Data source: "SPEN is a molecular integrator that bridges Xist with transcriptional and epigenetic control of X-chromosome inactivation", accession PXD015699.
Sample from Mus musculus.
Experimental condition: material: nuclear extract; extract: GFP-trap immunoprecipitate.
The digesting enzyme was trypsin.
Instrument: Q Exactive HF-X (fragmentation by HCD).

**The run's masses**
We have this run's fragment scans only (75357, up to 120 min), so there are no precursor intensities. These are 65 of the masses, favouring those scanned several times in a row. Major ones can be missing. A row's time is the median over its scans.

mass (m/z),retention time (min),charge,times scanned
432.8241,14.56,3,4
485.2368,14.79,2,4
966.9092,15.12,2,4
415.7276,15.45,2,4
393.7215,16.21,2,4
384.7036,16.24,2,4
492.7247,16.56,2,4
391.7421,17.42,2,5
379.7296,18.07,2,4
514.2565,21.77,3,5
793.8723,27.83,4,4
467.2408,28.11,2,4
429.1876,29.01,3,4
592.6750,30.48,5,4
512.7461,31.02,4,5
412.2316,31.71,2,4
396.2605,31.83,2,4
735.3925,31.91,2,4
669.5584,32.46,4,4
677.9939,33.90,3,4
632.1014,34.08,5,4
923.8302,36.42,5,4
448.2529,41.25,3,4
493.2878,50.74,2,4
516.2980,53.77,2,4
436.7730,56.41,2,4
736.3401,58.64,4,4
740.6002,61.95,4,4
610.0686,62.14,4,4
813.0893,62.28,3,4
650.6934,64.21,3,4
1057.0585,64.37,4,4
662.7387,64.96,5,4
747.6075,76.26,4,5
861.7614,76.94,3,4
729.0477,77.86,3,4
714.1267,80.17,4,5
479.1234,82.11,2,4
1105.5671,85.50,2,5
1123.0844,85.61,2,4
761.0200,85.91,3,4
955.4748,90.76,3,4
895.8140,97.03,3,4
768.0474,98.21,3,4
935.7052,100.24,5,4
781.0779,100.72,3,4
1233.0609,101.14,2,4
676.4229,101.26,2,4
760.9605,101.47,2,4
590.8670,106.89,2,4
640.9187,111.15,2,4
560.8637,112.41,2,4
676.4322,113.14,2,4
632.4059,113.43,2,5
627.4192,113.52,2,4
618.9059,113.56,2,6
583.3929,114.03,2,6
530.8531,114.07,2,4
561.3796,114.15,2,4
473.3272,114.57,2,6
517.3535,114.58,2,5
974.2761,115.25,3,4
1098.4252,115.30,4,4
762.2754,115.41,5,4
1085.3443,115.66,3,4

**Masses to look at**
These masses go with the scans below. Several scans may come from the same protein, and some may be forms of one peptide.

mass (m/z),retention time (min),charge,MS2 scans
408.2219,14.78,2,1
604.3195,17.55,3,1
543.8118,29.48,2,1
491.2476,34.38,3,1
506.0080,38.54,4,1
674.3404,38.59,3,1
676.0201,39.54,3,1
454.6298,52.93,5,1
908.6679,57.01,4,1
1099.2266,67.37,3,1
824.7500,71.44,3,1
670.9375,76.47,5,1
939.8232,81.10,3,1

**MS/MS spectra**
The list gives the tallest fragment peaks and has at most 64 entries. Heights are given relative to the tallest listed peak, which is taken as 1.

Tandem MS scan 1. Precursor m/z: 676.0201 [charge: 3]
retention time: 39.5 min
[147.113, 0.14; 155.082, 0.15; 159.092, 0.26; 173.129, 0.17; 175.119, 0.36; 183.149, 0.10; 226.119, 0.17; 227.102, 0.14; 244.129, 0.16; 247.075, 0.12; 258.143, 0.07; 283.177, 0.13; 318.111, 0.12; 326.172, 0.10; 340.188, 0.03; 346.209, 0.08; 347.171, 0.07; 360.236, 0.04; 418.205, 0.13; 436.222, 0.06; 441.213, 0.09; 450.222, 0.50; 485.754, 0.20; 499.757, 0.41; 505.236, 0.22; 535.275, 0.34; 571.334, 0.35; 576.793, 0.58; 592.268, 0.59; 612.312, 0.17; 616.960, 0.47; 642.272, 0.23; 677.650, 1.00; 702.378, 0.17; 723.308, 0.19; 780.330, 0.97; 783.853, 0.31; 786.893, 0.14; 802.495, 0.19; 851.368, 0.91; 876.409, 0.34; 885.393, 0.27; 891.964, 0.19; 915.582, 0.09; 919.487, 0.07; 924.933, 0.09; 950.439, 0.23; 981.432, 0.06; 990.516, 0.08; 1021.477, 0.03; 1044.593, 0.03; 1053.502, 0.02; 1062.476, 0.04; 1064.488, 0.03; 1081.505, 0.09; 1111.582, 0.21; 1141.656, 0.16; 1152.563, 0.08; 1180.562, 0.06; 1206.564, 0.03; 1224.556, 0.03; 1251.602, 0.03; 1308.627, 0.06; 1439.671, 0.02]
Proposed peptide: KDPLDSNDPEITKNIAQK
Reliability: 90%
Other possibilities: none in contention
What each peak is:
[147.113, 0.14 (y1+); 155.082, 0.15 (?); 159.092, 0.26 (?); 173.129, 0.17 (?); 175.119, 0.36 (?); 183.149, 0.10 (?); 226.119, 0.17 (b2-H2O+); 227.102, 0.14 (b2-NH3+); 244.129, 0.16 (b2+); 247.075, 0.12 (?); 258.143, 0.07 (y2-NH3+); 283.177, 0.13 (?); 318.111, 0.12 (?); 326.172, 0.10 (?); 340.188, 0.03 (?); 346.209, 0.08 (y3+); 347.171, 0.07 (?); 360.236, 0.04 (?); 418.205, 0.13 (?); 436.222, 0.06 (?); 441.213, 0.09 (?); 450.222, 0.50 (?); 485.754, 0.20 (?); 499.757, 0.41 (?); 505.236, 0.22 (?); 535.275, 0.34 (?); 571.334, 0.35 (y10++); 576.793, 0.58 (?); 592.268, 0.59 (?); 612.312, 0.17 (?); 616.960, 0.47 (?); 642.272, 0.23 (?); 677.650, 1.00 (?); 702.378, 0.17 (?); 723.308, 0.19 (?); 780.330, 0.97 (?); 783.853, 0.31 (?); 786.893, 0.14 (y14++); 802.495, 0.19 (?); 851.368, 0.91 (?); 876.409, 0.34 (?); 885.393, 0.27 (b8+); 891.964, 0.19 (y16++); 915.582, 0.09 (?); 919.487, 0.07 (?); 924.933, 0.09 (?); 950.439, 0.23 (?); 981.432, 0.06 (?); 990.516, 0.08 (?); 1021.477, 0.03 (?); 1044.593, 0.03 (y9+); 1053.502, 0.02 (?); 1062.476, 0.04 (?); 1064.488, 0.03 (?); 1081.505, 0.09 (?); 1111.582, 0.21 (?); 1141.656, 0.16 (y10+); 1152.563, 0.08 (?); 1180.562, 0.06 (?); 1206.564, 0.03 (b11-H2O+); 1224.556, 0.03 (b11+); 1251.602, 0.03 (?); 1308.627, 0.06 (?); 1439.671, 0.02 (?)]

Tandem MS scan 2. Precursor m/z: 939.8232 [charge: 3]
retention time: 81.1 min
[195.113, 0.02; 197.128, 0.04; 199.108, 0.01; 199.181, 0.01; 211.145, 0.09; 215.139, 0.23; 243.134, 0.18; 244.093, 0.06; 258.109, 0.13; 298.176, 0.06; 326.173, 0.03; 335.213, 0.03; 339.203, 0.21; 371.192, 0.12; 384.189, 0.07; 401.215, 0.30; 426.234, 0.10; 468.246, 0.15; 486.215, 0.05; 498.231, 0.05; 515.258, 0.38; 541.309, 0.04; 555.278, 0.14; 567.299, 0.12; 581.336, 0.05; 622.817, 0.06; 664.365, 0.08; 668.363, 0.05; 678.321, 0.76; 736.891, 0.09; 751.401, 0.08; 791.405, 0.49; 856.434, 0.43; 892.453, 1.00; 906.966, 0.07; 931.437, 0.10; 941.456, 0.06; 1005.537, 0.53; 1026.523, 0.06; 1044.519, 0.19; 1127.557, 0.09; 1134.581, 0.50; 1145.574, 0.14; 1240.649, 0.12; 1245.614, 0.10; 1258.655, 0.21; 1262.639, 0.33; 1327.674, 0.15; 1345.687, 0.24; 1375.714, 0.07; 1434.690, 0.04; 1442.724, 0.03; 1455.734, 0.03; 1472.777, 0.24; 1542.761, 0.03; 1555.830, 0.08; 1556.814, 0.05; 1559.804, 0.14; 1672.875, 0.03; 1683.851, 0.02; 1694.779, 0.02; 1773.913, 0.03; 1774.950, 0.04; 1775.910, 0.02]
Proposed peptide: IEQDTDTKITISPLQELTLYNPER
Reliability: 99%
Other possibilities: none in contention
What each peak is:
[195.113, 0.02 (?); 197.128, 0.04 (?); 199.108, 0.01 (?); 199.181, 0.01 (?); 211.145, 0.09 (int(PL)); 215.139, 0.23 (a2+); 243.134, 0.18 (b2+); 244.093, 0.06 (int(QD)); 258.109, 0.13 (int(EQ)); 298.176, 0.06 (int(ISP)); 326.173, 0.03 (?); 335.213, 0.03 (?); 339.203, 0.21 (int(PLQ)); 371.192, 0.12 (b3+); 384.189, 0.07 (y3-NH3+); 401.215, 0.30 (y3+); 426.234, 0.10 (int(SPLQ)); 468.246, 0.15 (int(PLQE)); 486.215, 0.05 (b4+); 498.231, 0.05 (y4-NH3+); 515.258, 0.38 (y4+); 541.309, 0.04 (?); 555.278, 0.14 (?); 567.299, 0.12 (?); 581.336, 0.05 (?); 622.817, 0.06 (y10-H2O++); 664.365, 0.08 (?); 668.363, 0.05 (?); 678.321, 0.76 (y5+); 736.891, 0.09 (y12++); 751.401, 0.08 (?); 791.405, 0.49 (y6+); 856.434, 0.43 (?); 892.453, 1.00 (y7+); 906.966, 0.07 (b16++); 931.437, 0.10 (b8+); 941.456, 0.06 (?); 1005.537, 0.53 (y8+); 1026.523, 0.06 (?); 1044.519, 0.19 (b9+); 1127.557, 0.09 (b10-H2O+); 1134.581, 0.50 (y9+); 1145.574, 0.14 (b10+); 1240.649, 0.12 (b11-H2O+); 1245.614, 0.10 (y10-NH3+); 1258.655, 0.21 (b11+); 1262.639, 0.33 (y10+); 1327.674, 0.15 (b12-H2O+); 1345.687, 0.24 (b12+); 1375.714, 0.07 (y11+); 1434.690, 0.04 (?); 1442.724, 0.03 (?); 1455.734, 0.03 (?); 1472.777, 0.24 (y12+); 1542.761, 0.03 (?); 1555.830, 0.08 (b14+); 1556.814, 0.05 (?); 1559.804, 0.14 (y13+); 1672.875, 0.03 (?); 1683.851, 0.02 (?); 1694.779, 0.02 (?); 1773.913, 0.03 (?); 1774.950, 0.04 (?); 1775.910, 0.02 (?)]

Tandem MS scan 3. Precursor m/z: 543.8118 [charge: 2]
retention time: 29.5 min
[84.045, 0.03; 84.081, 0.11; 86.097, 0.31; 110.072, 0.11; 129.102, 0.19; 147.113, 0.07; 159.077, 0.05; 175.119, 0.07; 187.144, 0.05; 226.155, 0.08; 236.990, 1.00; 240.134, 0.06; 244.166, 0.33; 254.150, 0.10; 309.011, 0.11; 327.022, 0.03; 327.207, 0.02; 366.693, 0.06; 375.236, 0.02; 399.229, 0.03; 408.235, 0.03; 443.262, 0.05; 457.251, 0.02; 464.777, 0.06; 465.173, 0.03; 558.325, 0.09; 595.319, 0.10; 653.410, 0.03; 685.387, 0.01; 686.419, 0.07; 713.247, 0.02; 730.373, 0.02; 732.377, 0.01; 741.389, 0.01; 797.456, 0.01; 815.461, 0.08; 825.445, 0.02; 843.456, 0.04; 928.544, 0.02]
Proposed peptide: GTEKKEGLPK
Reliability: 90%
Other possibilities: none in contention
What each peak is:
[84.045, 0.03 (immonium E-H2O); 84.081, 0.11 (immonium K-NH3); 86.097, 0.31 (immonium L/I); 110.072, 0.11 (?); 129.102, 0.19 (y1-H2O+); 147.113, 0.07 (y1+); 159.077, 0.05 (b2+); 175.119, 0.07 (?); 187.144, 0.05 (?); 226.155, 0.08 (y2-H2O+); 236.990, 1.00 (?); 240.134, 0.06 (?); 244.166, 0.33 (y2+); 254.150, 0.10 (?); 309.011, 0.11 (?); 327.022, 0.03 (?); 327.207, 0.02 (?); 366.693, 0.06 (?); 375.236, 0.02 (?); 399.229, 0.03 (?); 408.235, 0.03 (?); 443.262, 0.05 (int(KKEG)); 457.251, 0.02 (?); 464.777, 0.06 (y8++); 465.173, 0.03 (?); 558.325, 0.09 (?); 595.319, 0.10 (?); 653.410, 0.03 (?); 685.387, 0.01 (?); 686.419, 0.07 (?); 713.247, 0.02 (?); 730.373, 0.02 (b7+); 732.377, 0.01 (?); 741.389, 0.01 (?); 797.456, 0.01 (?); 815.461, 0.08 (a8+); 825.445, 0.02 (b8-H2O+); 843.456, 0.04 (b8+); 928.544, 0.02 (y8+)]

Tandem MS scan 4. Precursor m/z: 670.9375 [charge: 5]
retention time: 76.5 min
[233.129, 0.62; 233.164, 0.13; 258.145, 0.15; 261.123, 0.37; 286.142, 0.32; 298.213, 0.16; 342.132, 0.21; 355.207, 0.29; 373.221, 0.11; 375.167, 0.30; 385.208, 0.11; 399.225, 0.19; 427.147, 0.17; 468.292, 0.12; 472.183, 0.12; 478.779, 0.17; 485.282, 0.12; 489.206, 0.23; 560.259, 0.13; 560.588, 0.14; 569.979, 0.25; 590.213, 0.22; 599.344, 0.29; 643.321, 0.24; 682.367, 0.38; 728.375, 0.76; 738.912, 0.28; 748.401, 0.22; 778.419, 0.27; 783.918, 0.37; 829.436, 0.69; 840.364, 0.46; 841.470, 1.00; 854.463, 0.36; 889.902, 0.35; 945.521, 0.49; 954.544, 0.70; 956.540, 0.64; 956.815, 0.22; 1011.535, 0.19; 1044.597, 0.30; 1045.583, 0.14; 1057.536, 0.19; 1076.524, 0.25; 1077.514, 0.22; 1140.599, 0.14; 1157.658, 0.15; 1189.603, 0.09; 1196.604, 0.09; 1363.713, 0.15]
Proposed peptide: QAEDYLYYKHVNGDVPYNNLLIEMLHAK
Reliability: 90%
Other possibilities: none in contention
What each peak is:
[233.129, 0.62 (?); 233.164, 0.13 (?); 258.145, 0.15 (?); 261.123, 0.37 (?); 286.142, 0.32 (?); 298.213, 0.16 (?); 342.132, 0.21 (?); 355.207, 0.29 (y3+); 373.221, 0.11 (?); 375.167, 0.30 (int(PYN)); 385.208, 0.11 (?); 399.225, 0.19 (?); 427.147, 0.17 (b4-NH3+); 468.292, 0.12 (y4+); 472.183, 0.12 (?); 478.779, 0.17 (?); 485.282, 0.12 (?); 489.206, 0.23 (int(PYNN)); 560.259, 0.13 (?); 560.588, 0.14 (?); 569.979, 0.25 (?); 590.213, 0.22 (b5-NH3+); 599.344, 0.29 (?); 643.321, 0.24 (?); 682.367, 0.38 (?); 728.375, 0.76 (y6+); 738.912, 0.28 (?); 748.401, 0.22 (?); 778.419, 0.27 (y13++); 783.918, 0.37 (?); 829.436, 0.69 (?); 840.364, 0.46 (b14-NH3++); 841.470, 1.00 (?); 854.463, 0.36 (?); 889.902, 0.35 (b15-NH3++); 945.521, 0.49 (?); 954.544, 0.70 (y8+); 956.540, 0.64 (?); 956.815, 0.22 (?); 1011.535, 0.19 (y18-H2O++); 1044.597, 0.30 (?); 1045.583, 0.14 (?); 1057.536, 0.19 (?); 1076.524, 0.25 (?); 1077.514, 0.22 (?); 1140.599, 0.14 (?); 1157.658, 0.15 (?); 1189.603, 0.09 (?); 1196.604, 0.09 (?); 1363.713, 0.15 (y23-H2O++)]

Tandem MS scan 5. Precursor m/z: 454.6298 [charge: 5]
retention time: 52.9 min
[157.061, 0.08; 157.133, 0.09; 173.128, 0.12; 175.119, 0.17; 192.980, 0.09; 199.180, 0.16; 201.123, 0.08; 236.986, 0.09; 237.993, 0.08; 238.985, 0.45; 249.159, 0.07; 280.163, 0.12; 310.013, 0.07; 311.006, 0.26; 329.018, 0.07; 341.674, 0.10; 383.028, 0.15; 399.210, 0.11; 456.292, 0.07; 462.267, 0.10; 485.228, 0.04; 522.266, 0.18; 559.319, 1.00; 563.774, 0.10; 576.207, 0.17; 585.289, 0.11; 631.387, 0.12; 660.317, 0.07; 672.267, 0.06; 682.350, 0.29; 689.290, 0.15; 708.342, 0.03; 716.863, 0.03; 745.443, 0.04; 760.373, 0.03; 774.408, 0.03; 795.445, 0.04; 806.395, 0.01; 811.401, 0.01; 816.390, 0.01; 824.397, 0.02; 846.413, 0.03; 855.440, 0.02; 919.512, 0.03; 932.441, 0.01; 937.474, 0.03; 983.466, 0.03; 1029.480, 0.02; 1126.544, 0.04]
Proposed peptide: MGFSLLTSLAQHHSSHTGMVK
Reliability: 90%
Other possibilities: none in contention
What each peak is:
[157.061, 0.08 (?); 157.133, 0.09 (?); 173.128, 0.12 (?); 175.119, 0.17 (?); 192.980, 0.09 (?); 199.180, 0.16 (?); 201.123, 0.08 (?); 236.986, 0.09 (?); 237.993, 0.08 (?); 238.985, 0.45 (?); 249.159, 0.07 (?); 280.163, 0.12 (?); 310.013, 0.07 (?); 311.006, 0.26 (?); 329.018, 0.07 (?); 341.674, 0.10 (?); 383.028, 0.15 (?); 399.210, 0.11 (?); 456.292, 0.07 (?); 462.267, 0.10 (?); 485.228, 0.04 (?); 522.266, 0.18 (?); 559.319, 1.00 (?); 563.774, 0.10 (?); 576.207, 0.17 (?); 585.289, 0.11 (?); 631.387, 0.12 (?); 660.317, 0.07 (y12++); 672.267, 0.06 (?); 682.350, 0.29 (?); 689.290, 0.15 (?); 708.342, 0.03 (b20+++); 716.863, 0.03 (y13++); 745.443, 0.04 (?); 760.373, 0.03 (y14++); 774.408, 0.03 (?); 795.445, 0.04 (?); 806.395, 0.01 (?); 811.401, 0.01 (?); 816.390, 0.01 (?); 824.397, 0.02 (?); 846.413, 0.03 (y8+); 855.440, 0.02 (?); 919.512, 0.03 (?); 932.441, 0.01 (?); 937.474, 0.03 (?); 983.466, 0.03 (y9+); 1029.480, 0.02 (?); 1126.544, 0.04 (?)]

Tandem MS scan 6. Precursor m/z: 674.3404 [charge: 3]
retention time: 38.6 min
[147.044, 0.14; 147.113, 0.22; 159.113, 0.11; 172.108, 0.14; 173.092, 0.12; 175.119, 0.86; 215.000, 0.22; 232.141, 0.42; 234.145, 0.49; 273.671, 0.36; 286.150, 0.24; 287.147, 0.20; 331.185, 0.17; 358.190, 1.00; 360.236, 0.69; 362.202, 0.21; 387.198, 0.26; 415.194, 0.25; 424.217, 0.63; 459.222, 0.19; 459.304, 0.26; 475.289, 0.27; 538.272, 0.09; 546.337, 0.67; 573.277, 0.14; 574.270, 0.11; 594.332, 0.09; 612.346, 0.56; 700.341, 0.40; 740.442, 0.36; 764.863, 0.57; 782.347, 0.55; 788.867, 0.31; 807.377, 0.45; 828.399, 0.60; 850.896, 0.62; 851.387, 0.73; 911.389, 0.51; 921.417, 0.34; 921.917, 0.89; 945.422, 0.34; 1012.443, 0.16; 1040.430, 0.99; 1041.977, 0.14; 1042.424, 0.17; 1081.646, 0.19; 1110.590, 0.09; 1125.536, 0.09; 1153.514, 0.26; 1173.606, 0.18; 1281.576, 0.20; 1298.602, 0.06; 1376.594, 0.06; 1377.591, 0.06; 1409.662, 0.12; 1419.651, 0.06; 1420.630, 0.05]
Proposed peptide: FRSFEDEEIQKHLQSK
Reliability: 99%
Other possibilities: none in contention
What each peak is:
[147.044, 0.14 (?); 147.113, 0.22 (y1+); 159.113, 0.11 (?); 172.108, 0.14 (?); 173.092, 0.12 (y3-NH3++); 175.119, 0.86 (?); 215.000, 0.22 (?); 232.141, 0.42 (?); 234.145, 0.49 (y2+); 273.671, 0.36 (?); 286.150, 0.24 (?); 287.147, 0.20 (b2-NH3+); 331.185, 0.17 (?); 358.190, 1.00 (?); 360.236, 0.69 (?); 362.202, 0.21 (y3+); 387.198, 0.26 (?); 415.194, 0.25 (?); 424.217, 0.63 (?); 459.222, 0.19 (?); 459.304, 0.26 (?); 475.289, 0.27 (y4+); 538.272, 0.09 (b4+); 546.337, 0.67 (?); 573.277, 0.14 (?); 574.270, 0.11 (?); 594.332, 0.09 (y5-H2O+); 612.346, 0.56 (y5+); 700.341, 0.40 (?); 740.442, 0.36 (y6+); 764.863, 0.57 (b12-H2O++); 782.347, 0.55 (b6+); 788.867, 0.31 (?); 807.377, 0.45 (?); 828.399, 0.60 (?); 850.896, 0.62 (?); 851.387, 0.73 (?); 911.389, 0.51 (b7+); 921.417, 0.34 (?); 921.917, 0.89 (?); 945.422, 0.34 (?); 1012.443, 0.16 (a8+); 1040.430, 0.99 (b8+); 1041.977, 0.14 (?); 1042.424, 0.17 (?); 1081.646, 0.19 (?); 1110.590, 0.09 (?); 1125.536, 0.09 (?); 1153.514, 0.26 (b9+); 1173.606, 0.18 (?); 1281.576, 0.20 (b10+); 1298.602, 0.06 (?); 1376.594, 0.06 (?); 1377.591, 0.06 (?); 1409.662, 0.12 (b11+); 1419.651, 0.06 (?); 1420.630, 0.05 (?)]

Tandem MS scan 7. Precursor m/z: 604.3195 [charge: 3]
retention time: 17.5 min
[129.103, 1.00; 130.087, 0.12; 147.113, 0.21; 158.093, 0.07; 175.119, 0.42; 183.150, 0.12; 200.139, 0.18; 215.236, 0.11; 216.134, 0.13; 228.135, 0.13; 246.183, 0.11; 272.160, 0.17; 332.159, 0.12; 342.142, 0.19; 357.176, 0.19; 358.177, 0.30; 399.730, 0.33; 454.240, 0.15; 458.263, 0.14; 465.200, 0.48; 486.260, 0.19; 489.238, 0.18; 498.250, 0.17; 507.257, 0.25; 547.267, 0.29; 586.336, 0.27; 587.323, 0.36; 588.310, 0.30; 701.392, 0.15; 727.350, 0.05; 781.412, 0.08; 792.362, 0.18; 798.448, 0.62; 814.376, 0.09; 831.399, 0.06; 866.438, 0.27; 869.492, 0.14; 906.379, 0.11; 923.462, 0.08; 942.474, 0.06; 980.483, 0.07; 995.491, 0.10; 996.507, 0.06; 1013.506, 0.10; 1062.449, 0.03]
Proposed peptide: SKGHSTSEKAPLVNNNK
Reliability: 99%
Other possibilities: none in contention
What each peak is:
[129.103, 1.00 (y1-H2O+); 130.087, 0.12 (y1-NH3+); 147.113, 0.21 (y1+); 158.093, 0.07 (?); 175.119, 0.42 (?); 183.150, 0.12 (?); 200.139, 0.18 (int(KA)); 215.236, 0.11 (?); 216.134, 0.13 (b2+); 228.135, 0.13 (?); 246.183, 0.11 (?); 272.160, 0.17 (?); 332.159, 0.12 (?); 342.142, 0.19 (?); 357.176, 0.19 (?); 358.177, 0.30 (y3-NH3+); 399.730, 0.33 (y7++); 454.240, 0.15 (?); 458.263, 0.14 (?); 465.200, 0.48 (?); 486.260, 0.19 (?); 489.238, 0.18 (y4+); 498.250, 0.17 (b10-H2O++); 507.257, 0.25 (b10++); 547.267, 0.29 (b11-NH3++); 586.336, 0.27 (?); 587.323, 0.36 (?); 588.310, 0.30 (y5+); 701.392, 0.15 (y6+); 727.350, 0.05 (?); 781.412, 0.08 (y7-NH3+); 792.362, 0.18 (?); 798.448, 0.62 (y7+); 814.376, 0.09 (b8+); 831.399, 0.06 (?); 866.438, 0.27 (?); 869.492, 0.14 (y8+); 906.379, 0.11 (?); 923.462, 0.08 (?); 942.474, 0.06 (b9+); 980.483, 0.07 (?); 995.491, 0.10 (b10-H2O+); 996.507, 0.06 (?); 1013.506, 0.10 (b10+); 1062.449, 0.03 (?)]

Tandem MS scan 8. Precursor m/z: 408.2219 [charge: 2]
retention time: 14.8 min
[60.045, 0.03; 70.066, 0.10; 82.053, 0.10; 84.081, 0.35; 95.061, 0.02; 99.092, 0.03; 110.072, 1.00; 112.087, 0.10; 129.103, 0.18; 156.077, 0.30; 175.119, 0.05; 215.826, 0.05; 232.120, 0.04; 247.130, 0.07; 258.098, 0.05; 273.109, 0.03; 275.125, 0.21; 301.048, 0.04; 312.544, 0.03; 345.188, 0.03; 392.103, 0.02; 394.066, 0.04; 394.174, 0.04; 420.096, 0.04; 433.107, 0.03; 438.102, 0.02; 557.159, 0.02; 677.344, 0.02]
Proposed peptide: unknown

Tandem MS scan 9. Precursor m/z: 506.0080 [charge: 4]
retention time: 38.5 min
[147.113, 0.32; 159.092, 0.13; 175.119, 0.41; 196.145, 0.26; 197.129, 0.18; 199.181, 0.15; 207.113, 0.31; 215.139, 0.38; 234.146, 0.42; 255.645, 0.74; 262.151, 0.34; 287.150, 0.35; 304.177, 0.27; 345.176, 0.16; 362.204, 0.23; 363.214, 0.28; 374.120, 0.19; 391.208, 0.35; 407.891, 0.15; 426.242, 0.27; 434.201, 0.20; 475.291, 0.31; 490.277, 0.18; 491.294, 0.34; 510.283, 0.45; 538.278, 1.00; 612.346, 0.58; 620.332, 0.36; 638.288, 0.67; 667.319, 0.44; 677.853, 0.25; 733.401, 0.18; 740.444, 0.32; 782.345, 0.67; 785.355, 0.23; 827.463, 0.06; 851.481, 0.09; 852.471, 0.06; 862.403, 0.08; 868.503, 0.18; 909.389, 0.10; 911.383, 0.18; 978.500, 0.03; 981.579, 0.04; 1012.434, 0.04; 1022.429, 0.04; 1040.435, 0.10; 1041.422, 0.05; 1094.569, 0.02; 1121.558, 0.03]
Same neutral mass as scan 6, in a different charge state and at about the same time. Shared peaks include that scan's b7+, b8+, y1+, y2+, y3+, y4+, y5+ and y6+.
Proposed peptide: FRSFEDEEIQKHLQSK
Reliability: 99%
Other possibilities: none in contention
What each peak is:
[147.113, 0.32 (y1+); 159.092, 0.13 (?); 175.119, 0.41 (?); 196.145, 0.26 (?); 197.129, 0.18 (?); 199.181, 0.15 (?); 207.113, 0.31 (?); 215.139, 0.38 (?); 234.146, 0.42 (y2+); 255.645, 0.74 (?); 262.151, 0.34 (?); 287.150, 0.35 (b2-NH3+); 304.177, 0.27 (b2+); 345.176, 0.16 (y3-NH3+); 362.204, 0.23 (y3+); 363.214, 0.28 (a3+); 374.120, 0.19 (int(EDE)); 391.208, 0.35 (b3+); 407.891, 0.15 (?); 426.242, 0.27 (y7-NH3++); 434.201, 0.20 (?); 475.291, 0.31 (y4+); 490.277, 0.18 (?); 491.294, 0.34 (y8++); 510.283, 0.45 (a4+); 538.278, 1.00 (b4+); 612.346, 0.58 (y5+); 620.332, 0.36 (y10++); 638.288, 0.67 (?); 667.319, 0.44 (b5+); 677.853, 0.25 (y11++); 733.401, 0.18 (?); 740.444, 0.32 (y6+); 782.345, 0.67 (b6+); 785.355, 0.23 (?); 827.463, 0.06 (?); 851.481, 0.09 (y7-NH3+); 852.471, 0.06 (?); 862.403, 0.08 (?); 868.503, 0.18 (y7+); 909.389, 0.10 (?); 911.383, 0.18 (b7+); 978.500, 0.03 (?); 981.579, 0.04 (y8+); 1012.434, 0.04 (a8+); 1022.429, 0.04 (b8-H2O+); 1040.435, 0.10 (b8+); 1041.422, 0.05 (?); 1094.569, 0.02 (?); 1121.558, 0.03 (?)]

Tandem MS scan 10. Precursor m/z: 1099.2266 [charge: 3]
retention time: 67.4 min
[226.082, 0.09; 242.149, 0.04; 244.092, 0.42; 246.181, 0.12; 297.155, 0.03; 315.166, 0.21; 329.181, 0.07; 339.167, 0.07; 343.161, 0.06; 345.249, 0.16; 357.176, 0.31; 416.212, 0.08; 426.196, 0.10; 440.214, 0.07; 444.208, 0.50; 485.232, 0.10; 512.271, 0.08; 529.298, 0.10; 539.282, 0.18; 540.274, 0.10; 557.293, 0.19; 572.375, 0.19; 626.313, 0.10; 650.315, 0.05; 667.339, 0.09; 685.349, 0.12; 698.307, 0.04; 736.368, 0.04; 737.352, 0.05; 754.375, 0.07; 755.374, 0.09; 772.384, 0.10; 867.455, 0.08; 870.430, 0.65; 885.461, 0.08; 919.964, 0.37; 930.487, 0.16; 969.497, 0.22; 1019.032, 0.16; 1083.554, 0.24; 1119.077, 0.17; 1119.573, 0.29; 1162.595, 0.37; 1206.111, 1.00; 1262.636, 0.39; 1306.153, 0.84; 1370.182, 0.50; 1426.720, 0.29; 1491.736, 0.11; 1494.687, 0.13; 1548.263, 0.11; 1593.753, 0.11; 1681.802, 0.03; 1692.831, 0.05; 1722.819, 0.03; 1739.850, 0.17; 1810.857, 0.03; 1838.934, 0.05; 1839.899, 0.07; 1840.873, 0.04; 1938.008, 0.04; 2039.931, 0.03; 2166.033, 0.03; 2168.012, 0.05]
Proposed peptide: TVNELQSLSSAEVVVPRDQTPDENDQVVVK
Reliability: 99%
Other possibilities: none in contention
What each peak is:
[226.082, 0.09 (int(NE-H2O)); 242.149, 0.04 (int(LQ)); 244.092, 0.42 (int(NE)); 246.181, 0.12 (y2+); 297.155, 0.03 (b3-H2O+); 315.166, 0.21 (b3+); 329.181, 0.07 (int(LQS)); 339.167, 0.07 (int(NEL-H2O)); 343.161, 0.06 (int(VNE)); 345.249, 0.16 (y3+); 357.176, 0.31 (int(NEL)); 416.212, 0.08 (a4+); 426.196, 0.10 (b4-H2O+); 440.214, 0.07 (?); 444.208, 0.50 (b4+); 485.232, 0.10 (int(NELQ)); 512.271, 0.08 (?); 529.298, 0.10 (a5+); 539.282, 0.18 (b5-H2O+); 540.274, 0.10 (?); 557.293, 0.19 (b5+); 572.375, 0.19 (y5+); 626.313, 0.10 (?); 650.315, 0.05 (?); 667.339, 0.09 (b6-H2O+); 685.349, 0.12 (b6+); 698.307, 0.04 (?); 736.368, 0.04 (?); 737.352, 0.05 (?); 754.375, 0.07 (b7-H2O+); 755.374, 0.09 (?); 772.384, 0.10 (b7+); 867.455, 0.08 (b8-H2O+); 870.430, 0.65 (y15++); 885.461, 0.08 (b8+); 919.964, 0.37 (y16++); 930.487, 0.16 (y8+); 969.497, 0.22 (y17++); 1019.032, 0.16 (y18++); 1083.554, 0.24 (y19++); 1119.077, 0.17 (y20++); 1119.573, 0.29 (y20++ isotope); 1162.595, 0.37 (y21++); 1206.111, 1.00 (y22++); 1262.636, 0.39 (y23++); 1306.153, 0.84 (y24++); 1370.182, 0.50 (y25++); 1426.720, 0.29 (y26++); 1491.736, 0.11 (?); 1494.687, 0.13 (?); 1548.263, 0.11 (y28++); 1593.753, 0.11 (?); 1681.802, 0.03 (?); 1692.831, 0.05 (?); 1722.819, 0.03 (y15-NH3+); 1739.850, 0.17 (y15+); 1810.857, 0.03 (?); 1838.934, 0.05 (y16+); 1839.899, 0.07 (?); 1840.873, 0.04 (?); 1938.008, 0.04 (y17+); 2039.931, 0.03 (?); 2166.033, 0.03 (?); 2168.012, 0.05 (?)]

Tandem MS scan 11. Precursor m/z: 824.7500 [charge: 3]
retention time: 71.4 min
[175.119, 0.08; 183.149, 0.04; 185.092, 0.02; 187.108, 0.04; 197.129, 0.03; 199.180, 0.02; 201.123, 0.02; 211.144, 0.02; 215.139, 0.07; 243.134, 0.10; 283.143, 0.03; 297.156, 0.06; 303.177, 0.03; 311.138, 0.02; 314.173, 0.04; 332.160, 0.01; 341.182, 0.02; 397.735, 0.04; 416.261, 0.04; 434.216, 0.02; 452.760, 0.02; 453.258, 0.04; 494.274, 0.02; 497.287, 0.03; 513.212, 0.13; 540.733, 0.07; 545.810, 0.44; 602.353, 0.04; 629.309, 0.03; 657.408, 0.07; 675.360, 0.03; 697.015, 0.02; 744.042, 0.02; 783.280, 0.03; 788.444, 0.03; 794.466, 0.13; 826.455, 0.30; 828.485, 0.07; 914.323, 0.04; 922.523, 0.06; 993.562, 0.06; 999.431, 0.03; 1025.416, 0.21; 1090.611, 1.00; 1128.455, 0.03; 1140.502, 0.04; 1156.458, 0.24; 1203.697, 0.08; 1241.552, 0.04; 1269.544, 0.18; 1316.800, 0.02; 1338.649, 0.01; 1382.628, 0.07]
Proposed peptide: IEAAHCLACD(-18.01)M(+15.99)LIPAQHQLLQR
Reliability: 45%
Other possibilities: IEAAH(+15.99)CLACD(-18.01)MLIPAQHQLLQR 35%
Positional isomers that this scan does not fully resolve.
What each peak is, taking the likeliest candidate:
[175.119, 0.08 (y1+); 183.149, 0.04 (int(IP-CO)); 185.092, 0.02 (?); 187.108, 0.04 (?); 197.129, 0.03 (?); 199.180, 0.02 (?); 201.123, 0.02 (?); 211.144, 0.02 (int(IP)); 215.139, 0.07 (a2+); 243.134, 0.10 (b2+); 283.143, 0.03 (?); 297.156, 0.06 (int(PAQ)); 303.177, 0.03 (y2+); 311.138, 0.02 (?); 314.173, 0.04 (b3+); 332.160, 0.01 (?); 341.182, 0.02 (?); 397.735, 0.04 (y6++); 416.261, 0.04 (y3+); 434.216, 0.02 (int(PAQH)); 452.760, 0.02 (?); 453.258, 0.04 (y7-NH3++); 494.274, 0.02 (?); 497.287, 0.03 (y8++); 513.212, 0.13 (?); 540.733, 0.07 (?); 545.810, 0.44 (y9++); 602.353, 0.04 (y10++); 629.309, 0.03 (?); 657.408, 0.07 (y5+); 675.360, 0.03 (int(PAQHQL)); 697.015, 0.02 (?); 744.042, 0.02 (y20+++); 783.280, 0.03 (?); 788.444, 0.03 (?); 794.466, 0.13 (y6+); 826.455, 0.30 (?); 828.485, 0.07 (?); 914.323, 0.04 (?); 922.523, 0.06 (y7+); 993.562, 0.06 (y8+); 999.431, 0.03 (?); 1025.416, 0.21 (?); 1090.611, 1.00 (y9+); 1128.455, 0.03 (?); 1140.502, 0.04 (?); 1156.458, 0.24 (b11+); 1203.697, 0.08 (y10+); 1241.552, 0.04 (a12+); 1269.544, 0.18 (b12+); 1316.800, 0.02 (?); 1338.649, 0.01 (?); 1382.628, 0.07 (b13+)]

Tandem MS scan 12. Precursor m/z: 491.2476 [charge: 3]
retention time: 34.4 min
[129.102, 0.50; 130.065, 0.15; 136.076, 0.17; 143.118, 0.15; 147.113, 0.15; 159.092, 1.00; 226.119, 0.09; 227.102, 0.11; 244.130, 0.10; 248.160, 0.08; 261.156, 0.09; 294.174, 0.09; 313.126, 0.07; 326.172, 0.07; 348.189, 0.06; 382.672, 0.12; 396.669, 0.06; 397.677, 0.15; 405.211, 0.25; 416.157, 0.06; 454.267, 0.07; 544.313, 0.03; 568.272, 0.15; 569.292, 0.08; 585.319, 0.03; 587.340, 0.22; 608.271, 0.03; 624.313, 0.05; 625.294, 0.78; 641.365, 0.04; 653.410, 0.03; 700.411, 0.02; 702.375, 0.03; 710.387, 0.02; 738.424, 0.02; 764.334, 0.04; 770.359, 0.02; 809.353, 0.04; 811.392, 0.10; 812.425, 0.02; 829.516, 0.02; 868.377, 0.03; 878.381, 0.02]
Against scan 1, this peptide measures about 554.32 Da lighter. Shared peaks include that scan's b2+ and y1+. Shifted by that mass, divided by the ion's charge: scan 1's y10+ to 587.340 (y5+ here), y10++ to 294.174 (y5++ here).
Proposed peptide: KDPLDSNDPEITK
Reliability: 99%
Other possibilities: none in contention
What each peak is:
[129.102, 0.50 (y1-H2O+); 130.065, 0.15 (?); 136.076, 0.17 (?); 143.118, 0.15 (?); 147.113, 0.15 (y1+); 159.092, 1.00 (?); 226.119, 0.09 (b2-H2O+); 227.102, 0.11 (b2-NH3+); 244.130, 0.10 (b2+); 248.160, 0.08 (y2+); 261.156, 0.09 (?); 294.174, 0.09 (y5++); 313.126, 0.07 (?); 326.172, 0.07 (?); 348.189, 0.06 (?); 382.672, 0.12 (?); 396.669, 0.06 (?); 397.677, 0.15 (?); 405.211, 0.25 (?); 416.157, 0.06 (?); 454.267, 0.07 (b4+); 544.313, 0.03 (?); 568.272, 0.15 (?); 569.292, 0.08 (b5+); 585.319, 0.03 (?); 587.340, 0.22 (y5+); 608.271, 0.03 (?); 624.313, 0.05 (?); 625.294, 0.78 (?); 641.365, 0.04 (?); 653.410, 0.03 (?); 700.411, 0.02 (?); 702.375, 0.03 (y6+); 710.387, 0.02 (?); 738.424, 0.02 (?); 764.334, 0.04 (?); 770.359, 0.02 (?); 809.353, 0.04 (?); 811.392, 0.10 (?); 812.425, 0.02 (?); 829.516, 0.02 (?); 868.377, 0.03 (b8-NH3+); 878.381, 0.02 (?)]
Likely also present: DGWGYGSNK, 2+, precursor 492.21. Ions: 261.156 y2+; 348.189 y3+; 405.211 y4+; 416.157 b4+; 568.272 y5+; 625.294 y6+

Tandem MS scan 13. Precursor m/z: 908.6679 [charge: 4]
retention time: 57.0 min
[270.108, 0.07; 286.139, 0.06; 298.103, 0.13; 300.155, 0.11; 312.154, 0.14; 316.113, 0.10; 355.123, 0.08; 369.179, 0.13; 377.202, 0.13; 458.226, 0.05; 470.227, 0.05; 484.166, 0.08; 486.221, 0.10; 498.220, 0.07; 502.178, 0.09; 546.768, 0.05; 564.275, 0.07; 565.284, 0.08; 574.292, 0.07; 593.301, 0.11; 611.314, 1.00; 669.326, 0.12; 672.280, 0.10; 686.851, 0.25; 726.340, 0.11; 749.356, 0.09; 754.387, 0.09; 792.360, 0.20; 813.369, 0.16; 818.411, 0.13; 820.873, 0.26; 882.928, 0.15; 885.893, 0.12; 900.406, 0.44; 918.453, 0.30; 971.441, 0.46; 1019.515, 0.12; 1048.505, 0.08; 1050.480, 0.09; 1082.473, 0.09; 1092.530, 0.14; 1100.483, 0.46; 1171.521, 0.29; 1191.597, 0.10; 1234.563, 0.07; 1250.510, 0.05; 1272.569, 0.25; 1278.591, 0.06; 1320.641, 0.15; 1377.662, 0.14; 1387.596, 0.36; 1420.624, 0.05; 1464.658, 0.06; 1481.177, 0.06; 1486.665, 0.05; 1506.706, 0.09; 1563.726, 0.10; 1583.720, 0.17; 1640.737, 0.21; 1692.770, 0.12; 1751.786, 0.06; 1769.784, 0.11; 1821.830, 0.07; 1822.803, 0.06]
Proposed peptide: AVEGEGEPAAAHSDVLTEVEGPVDTAEASSDPHTEK
Reliability: 99%
Other possibilities: none in contention
What each peak is:
[270.108, 0.07 (?); 286.139, 0.06 (int(VEG)); 298.103, 0.13 (int(EGE-H2O)); 300.155, 0.11 (b3+); 312.154, 0.14 (int(PVD)); 316.113, 0.10 (int(EGE)); 355.123, 0.08 (?); 369.179, 0.13 (int(EPAA)); 377.202, 0.13 (y3+); 458.226, 0.05 (a5+); 470.227, 0.05 (?); 484.166, 0.08 (?); 486.221, 0.10 (b5+); 498.220, 0.07 (?); 502.178, 0.09 (?); 546.768, 0.05 (?); 564.275, 0.07 (?); 565.284, 0.08 (?); 574.292, 0.07 (?); 593.301, 0.11 (y5-H2O+); 611.314, 1.00 (y5+); 669.326, 0.12 (?); 672.280, 0.10 (b7+); 686.851, 0.25 (?); 726.340, 0.11 (y6+); 749.356, 0.09 (?); 754.387, 0.09 (?); 792.360, 0.20 (y15++); 813.369, 0.16 (y7+); 818.411, 0.13 (?); 820.873, 0.26 (y16++); 882.928, 0.15 (?); 885.893, 0.12 (?); 900.406, 0.44 (y8+); 918.453, 0.30 (?); 971.441, 0.46 (y9+); 1019.515, 0.12 (?); 1048.505, 0.08 (?); 1050.480, 0.09 (?); 1082.473, 0.09 (y10-H2O+); 1092.530, 0.14 (?); 1100.483, 0.46 (y10+); 1171.521, 0.29 (y11+); 1191.597, 0.10 (?); 1234.563, 0.07 (?); 1250.510, 0.05 (?); 1272.569, 0.25 (y12+); 1278.591, 0.06 (?); 1320.641, 0.15 (?); 1377.662, 0.14 (?); 1387.596, 0.36 (y13+); 1420.624, 0.05 (b15+); 1464.658, 0.06 (?); 1481.177, 0.06 (?); 1486.665, 0.05 (y14+); 1506.706, 0.09 (?); 1563.726, 0.10 (?); 1583.720, 0.17 (y15+); 1640.737, 0.21 (y16+); 1692.770, 0.12 (?); 1751.786, 0.06 (?); 1769.784, 0.11 (y17+); 1821.830, 0.07 (?); 1822.803, 0.06 (?)]

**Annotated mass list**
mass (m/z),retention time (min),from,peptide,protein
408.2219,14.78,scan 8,unassigned,-
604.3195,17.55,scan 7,SKGHSTSEKAPLVNNNK,Orc2
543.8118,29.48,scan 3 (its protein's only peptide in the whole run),GTEKKEGLPK,Zfp3 (rests on one peptide)
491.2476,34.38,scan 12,KDPLDSNDPEITK,Orc2
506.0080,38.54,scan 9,FRSFEDEEIQKHLQSK,Akap8
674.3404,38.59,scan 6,FRSFEDEEIQKHLQSK,Akap8
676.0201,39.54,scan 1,KDPLDSNDPEITKNIAQK,Orc2
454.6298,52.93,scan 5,MGFSLLTSLAQHHSSHTGMVK,Znf319
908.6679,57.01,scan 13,AVEGEGEPAAAHSDVLTEVEGPVDTAEASSDPHTEK,Akap8
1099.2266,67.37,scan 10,TVNELQSLSSAEVVVPRDQTPDENDQVVVK,Igf2bp3
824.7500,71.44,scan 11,IEAAHCLACD(-18.01)M(+15.99)LIPAQHQLLQR (site uncertain),Akap8
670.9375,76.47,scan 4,QAEDYLYYKHVNGDVPYNNLLIEMLHAK,Nr5a2
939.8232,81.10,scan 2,IEQDTDTKITISPLQELTLYNPER,Igf2bp3

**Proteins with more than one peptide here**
- Scans 1, 7 and 12: 3 peptides of Origin recognition complex subunit 2 (Orc2, Q60862). These scans cover residues 120-154 of its 576 residues.
- Scans 2 and 10: 2 peptides of Insulin-like growth factor 2 mRNA-binding protein 3 (Igf2bp3, Q9CPN8). These scans cover residues 302-325 and 509-538 of its 579 residues.
- Scans 6, 9, 11 and 13: 3 peptides of A-kinase anchor protein 8 (Akap8, Q9DBR0). These scans cover residues 394-409, 473-494 and 584-619 of its 687 residues.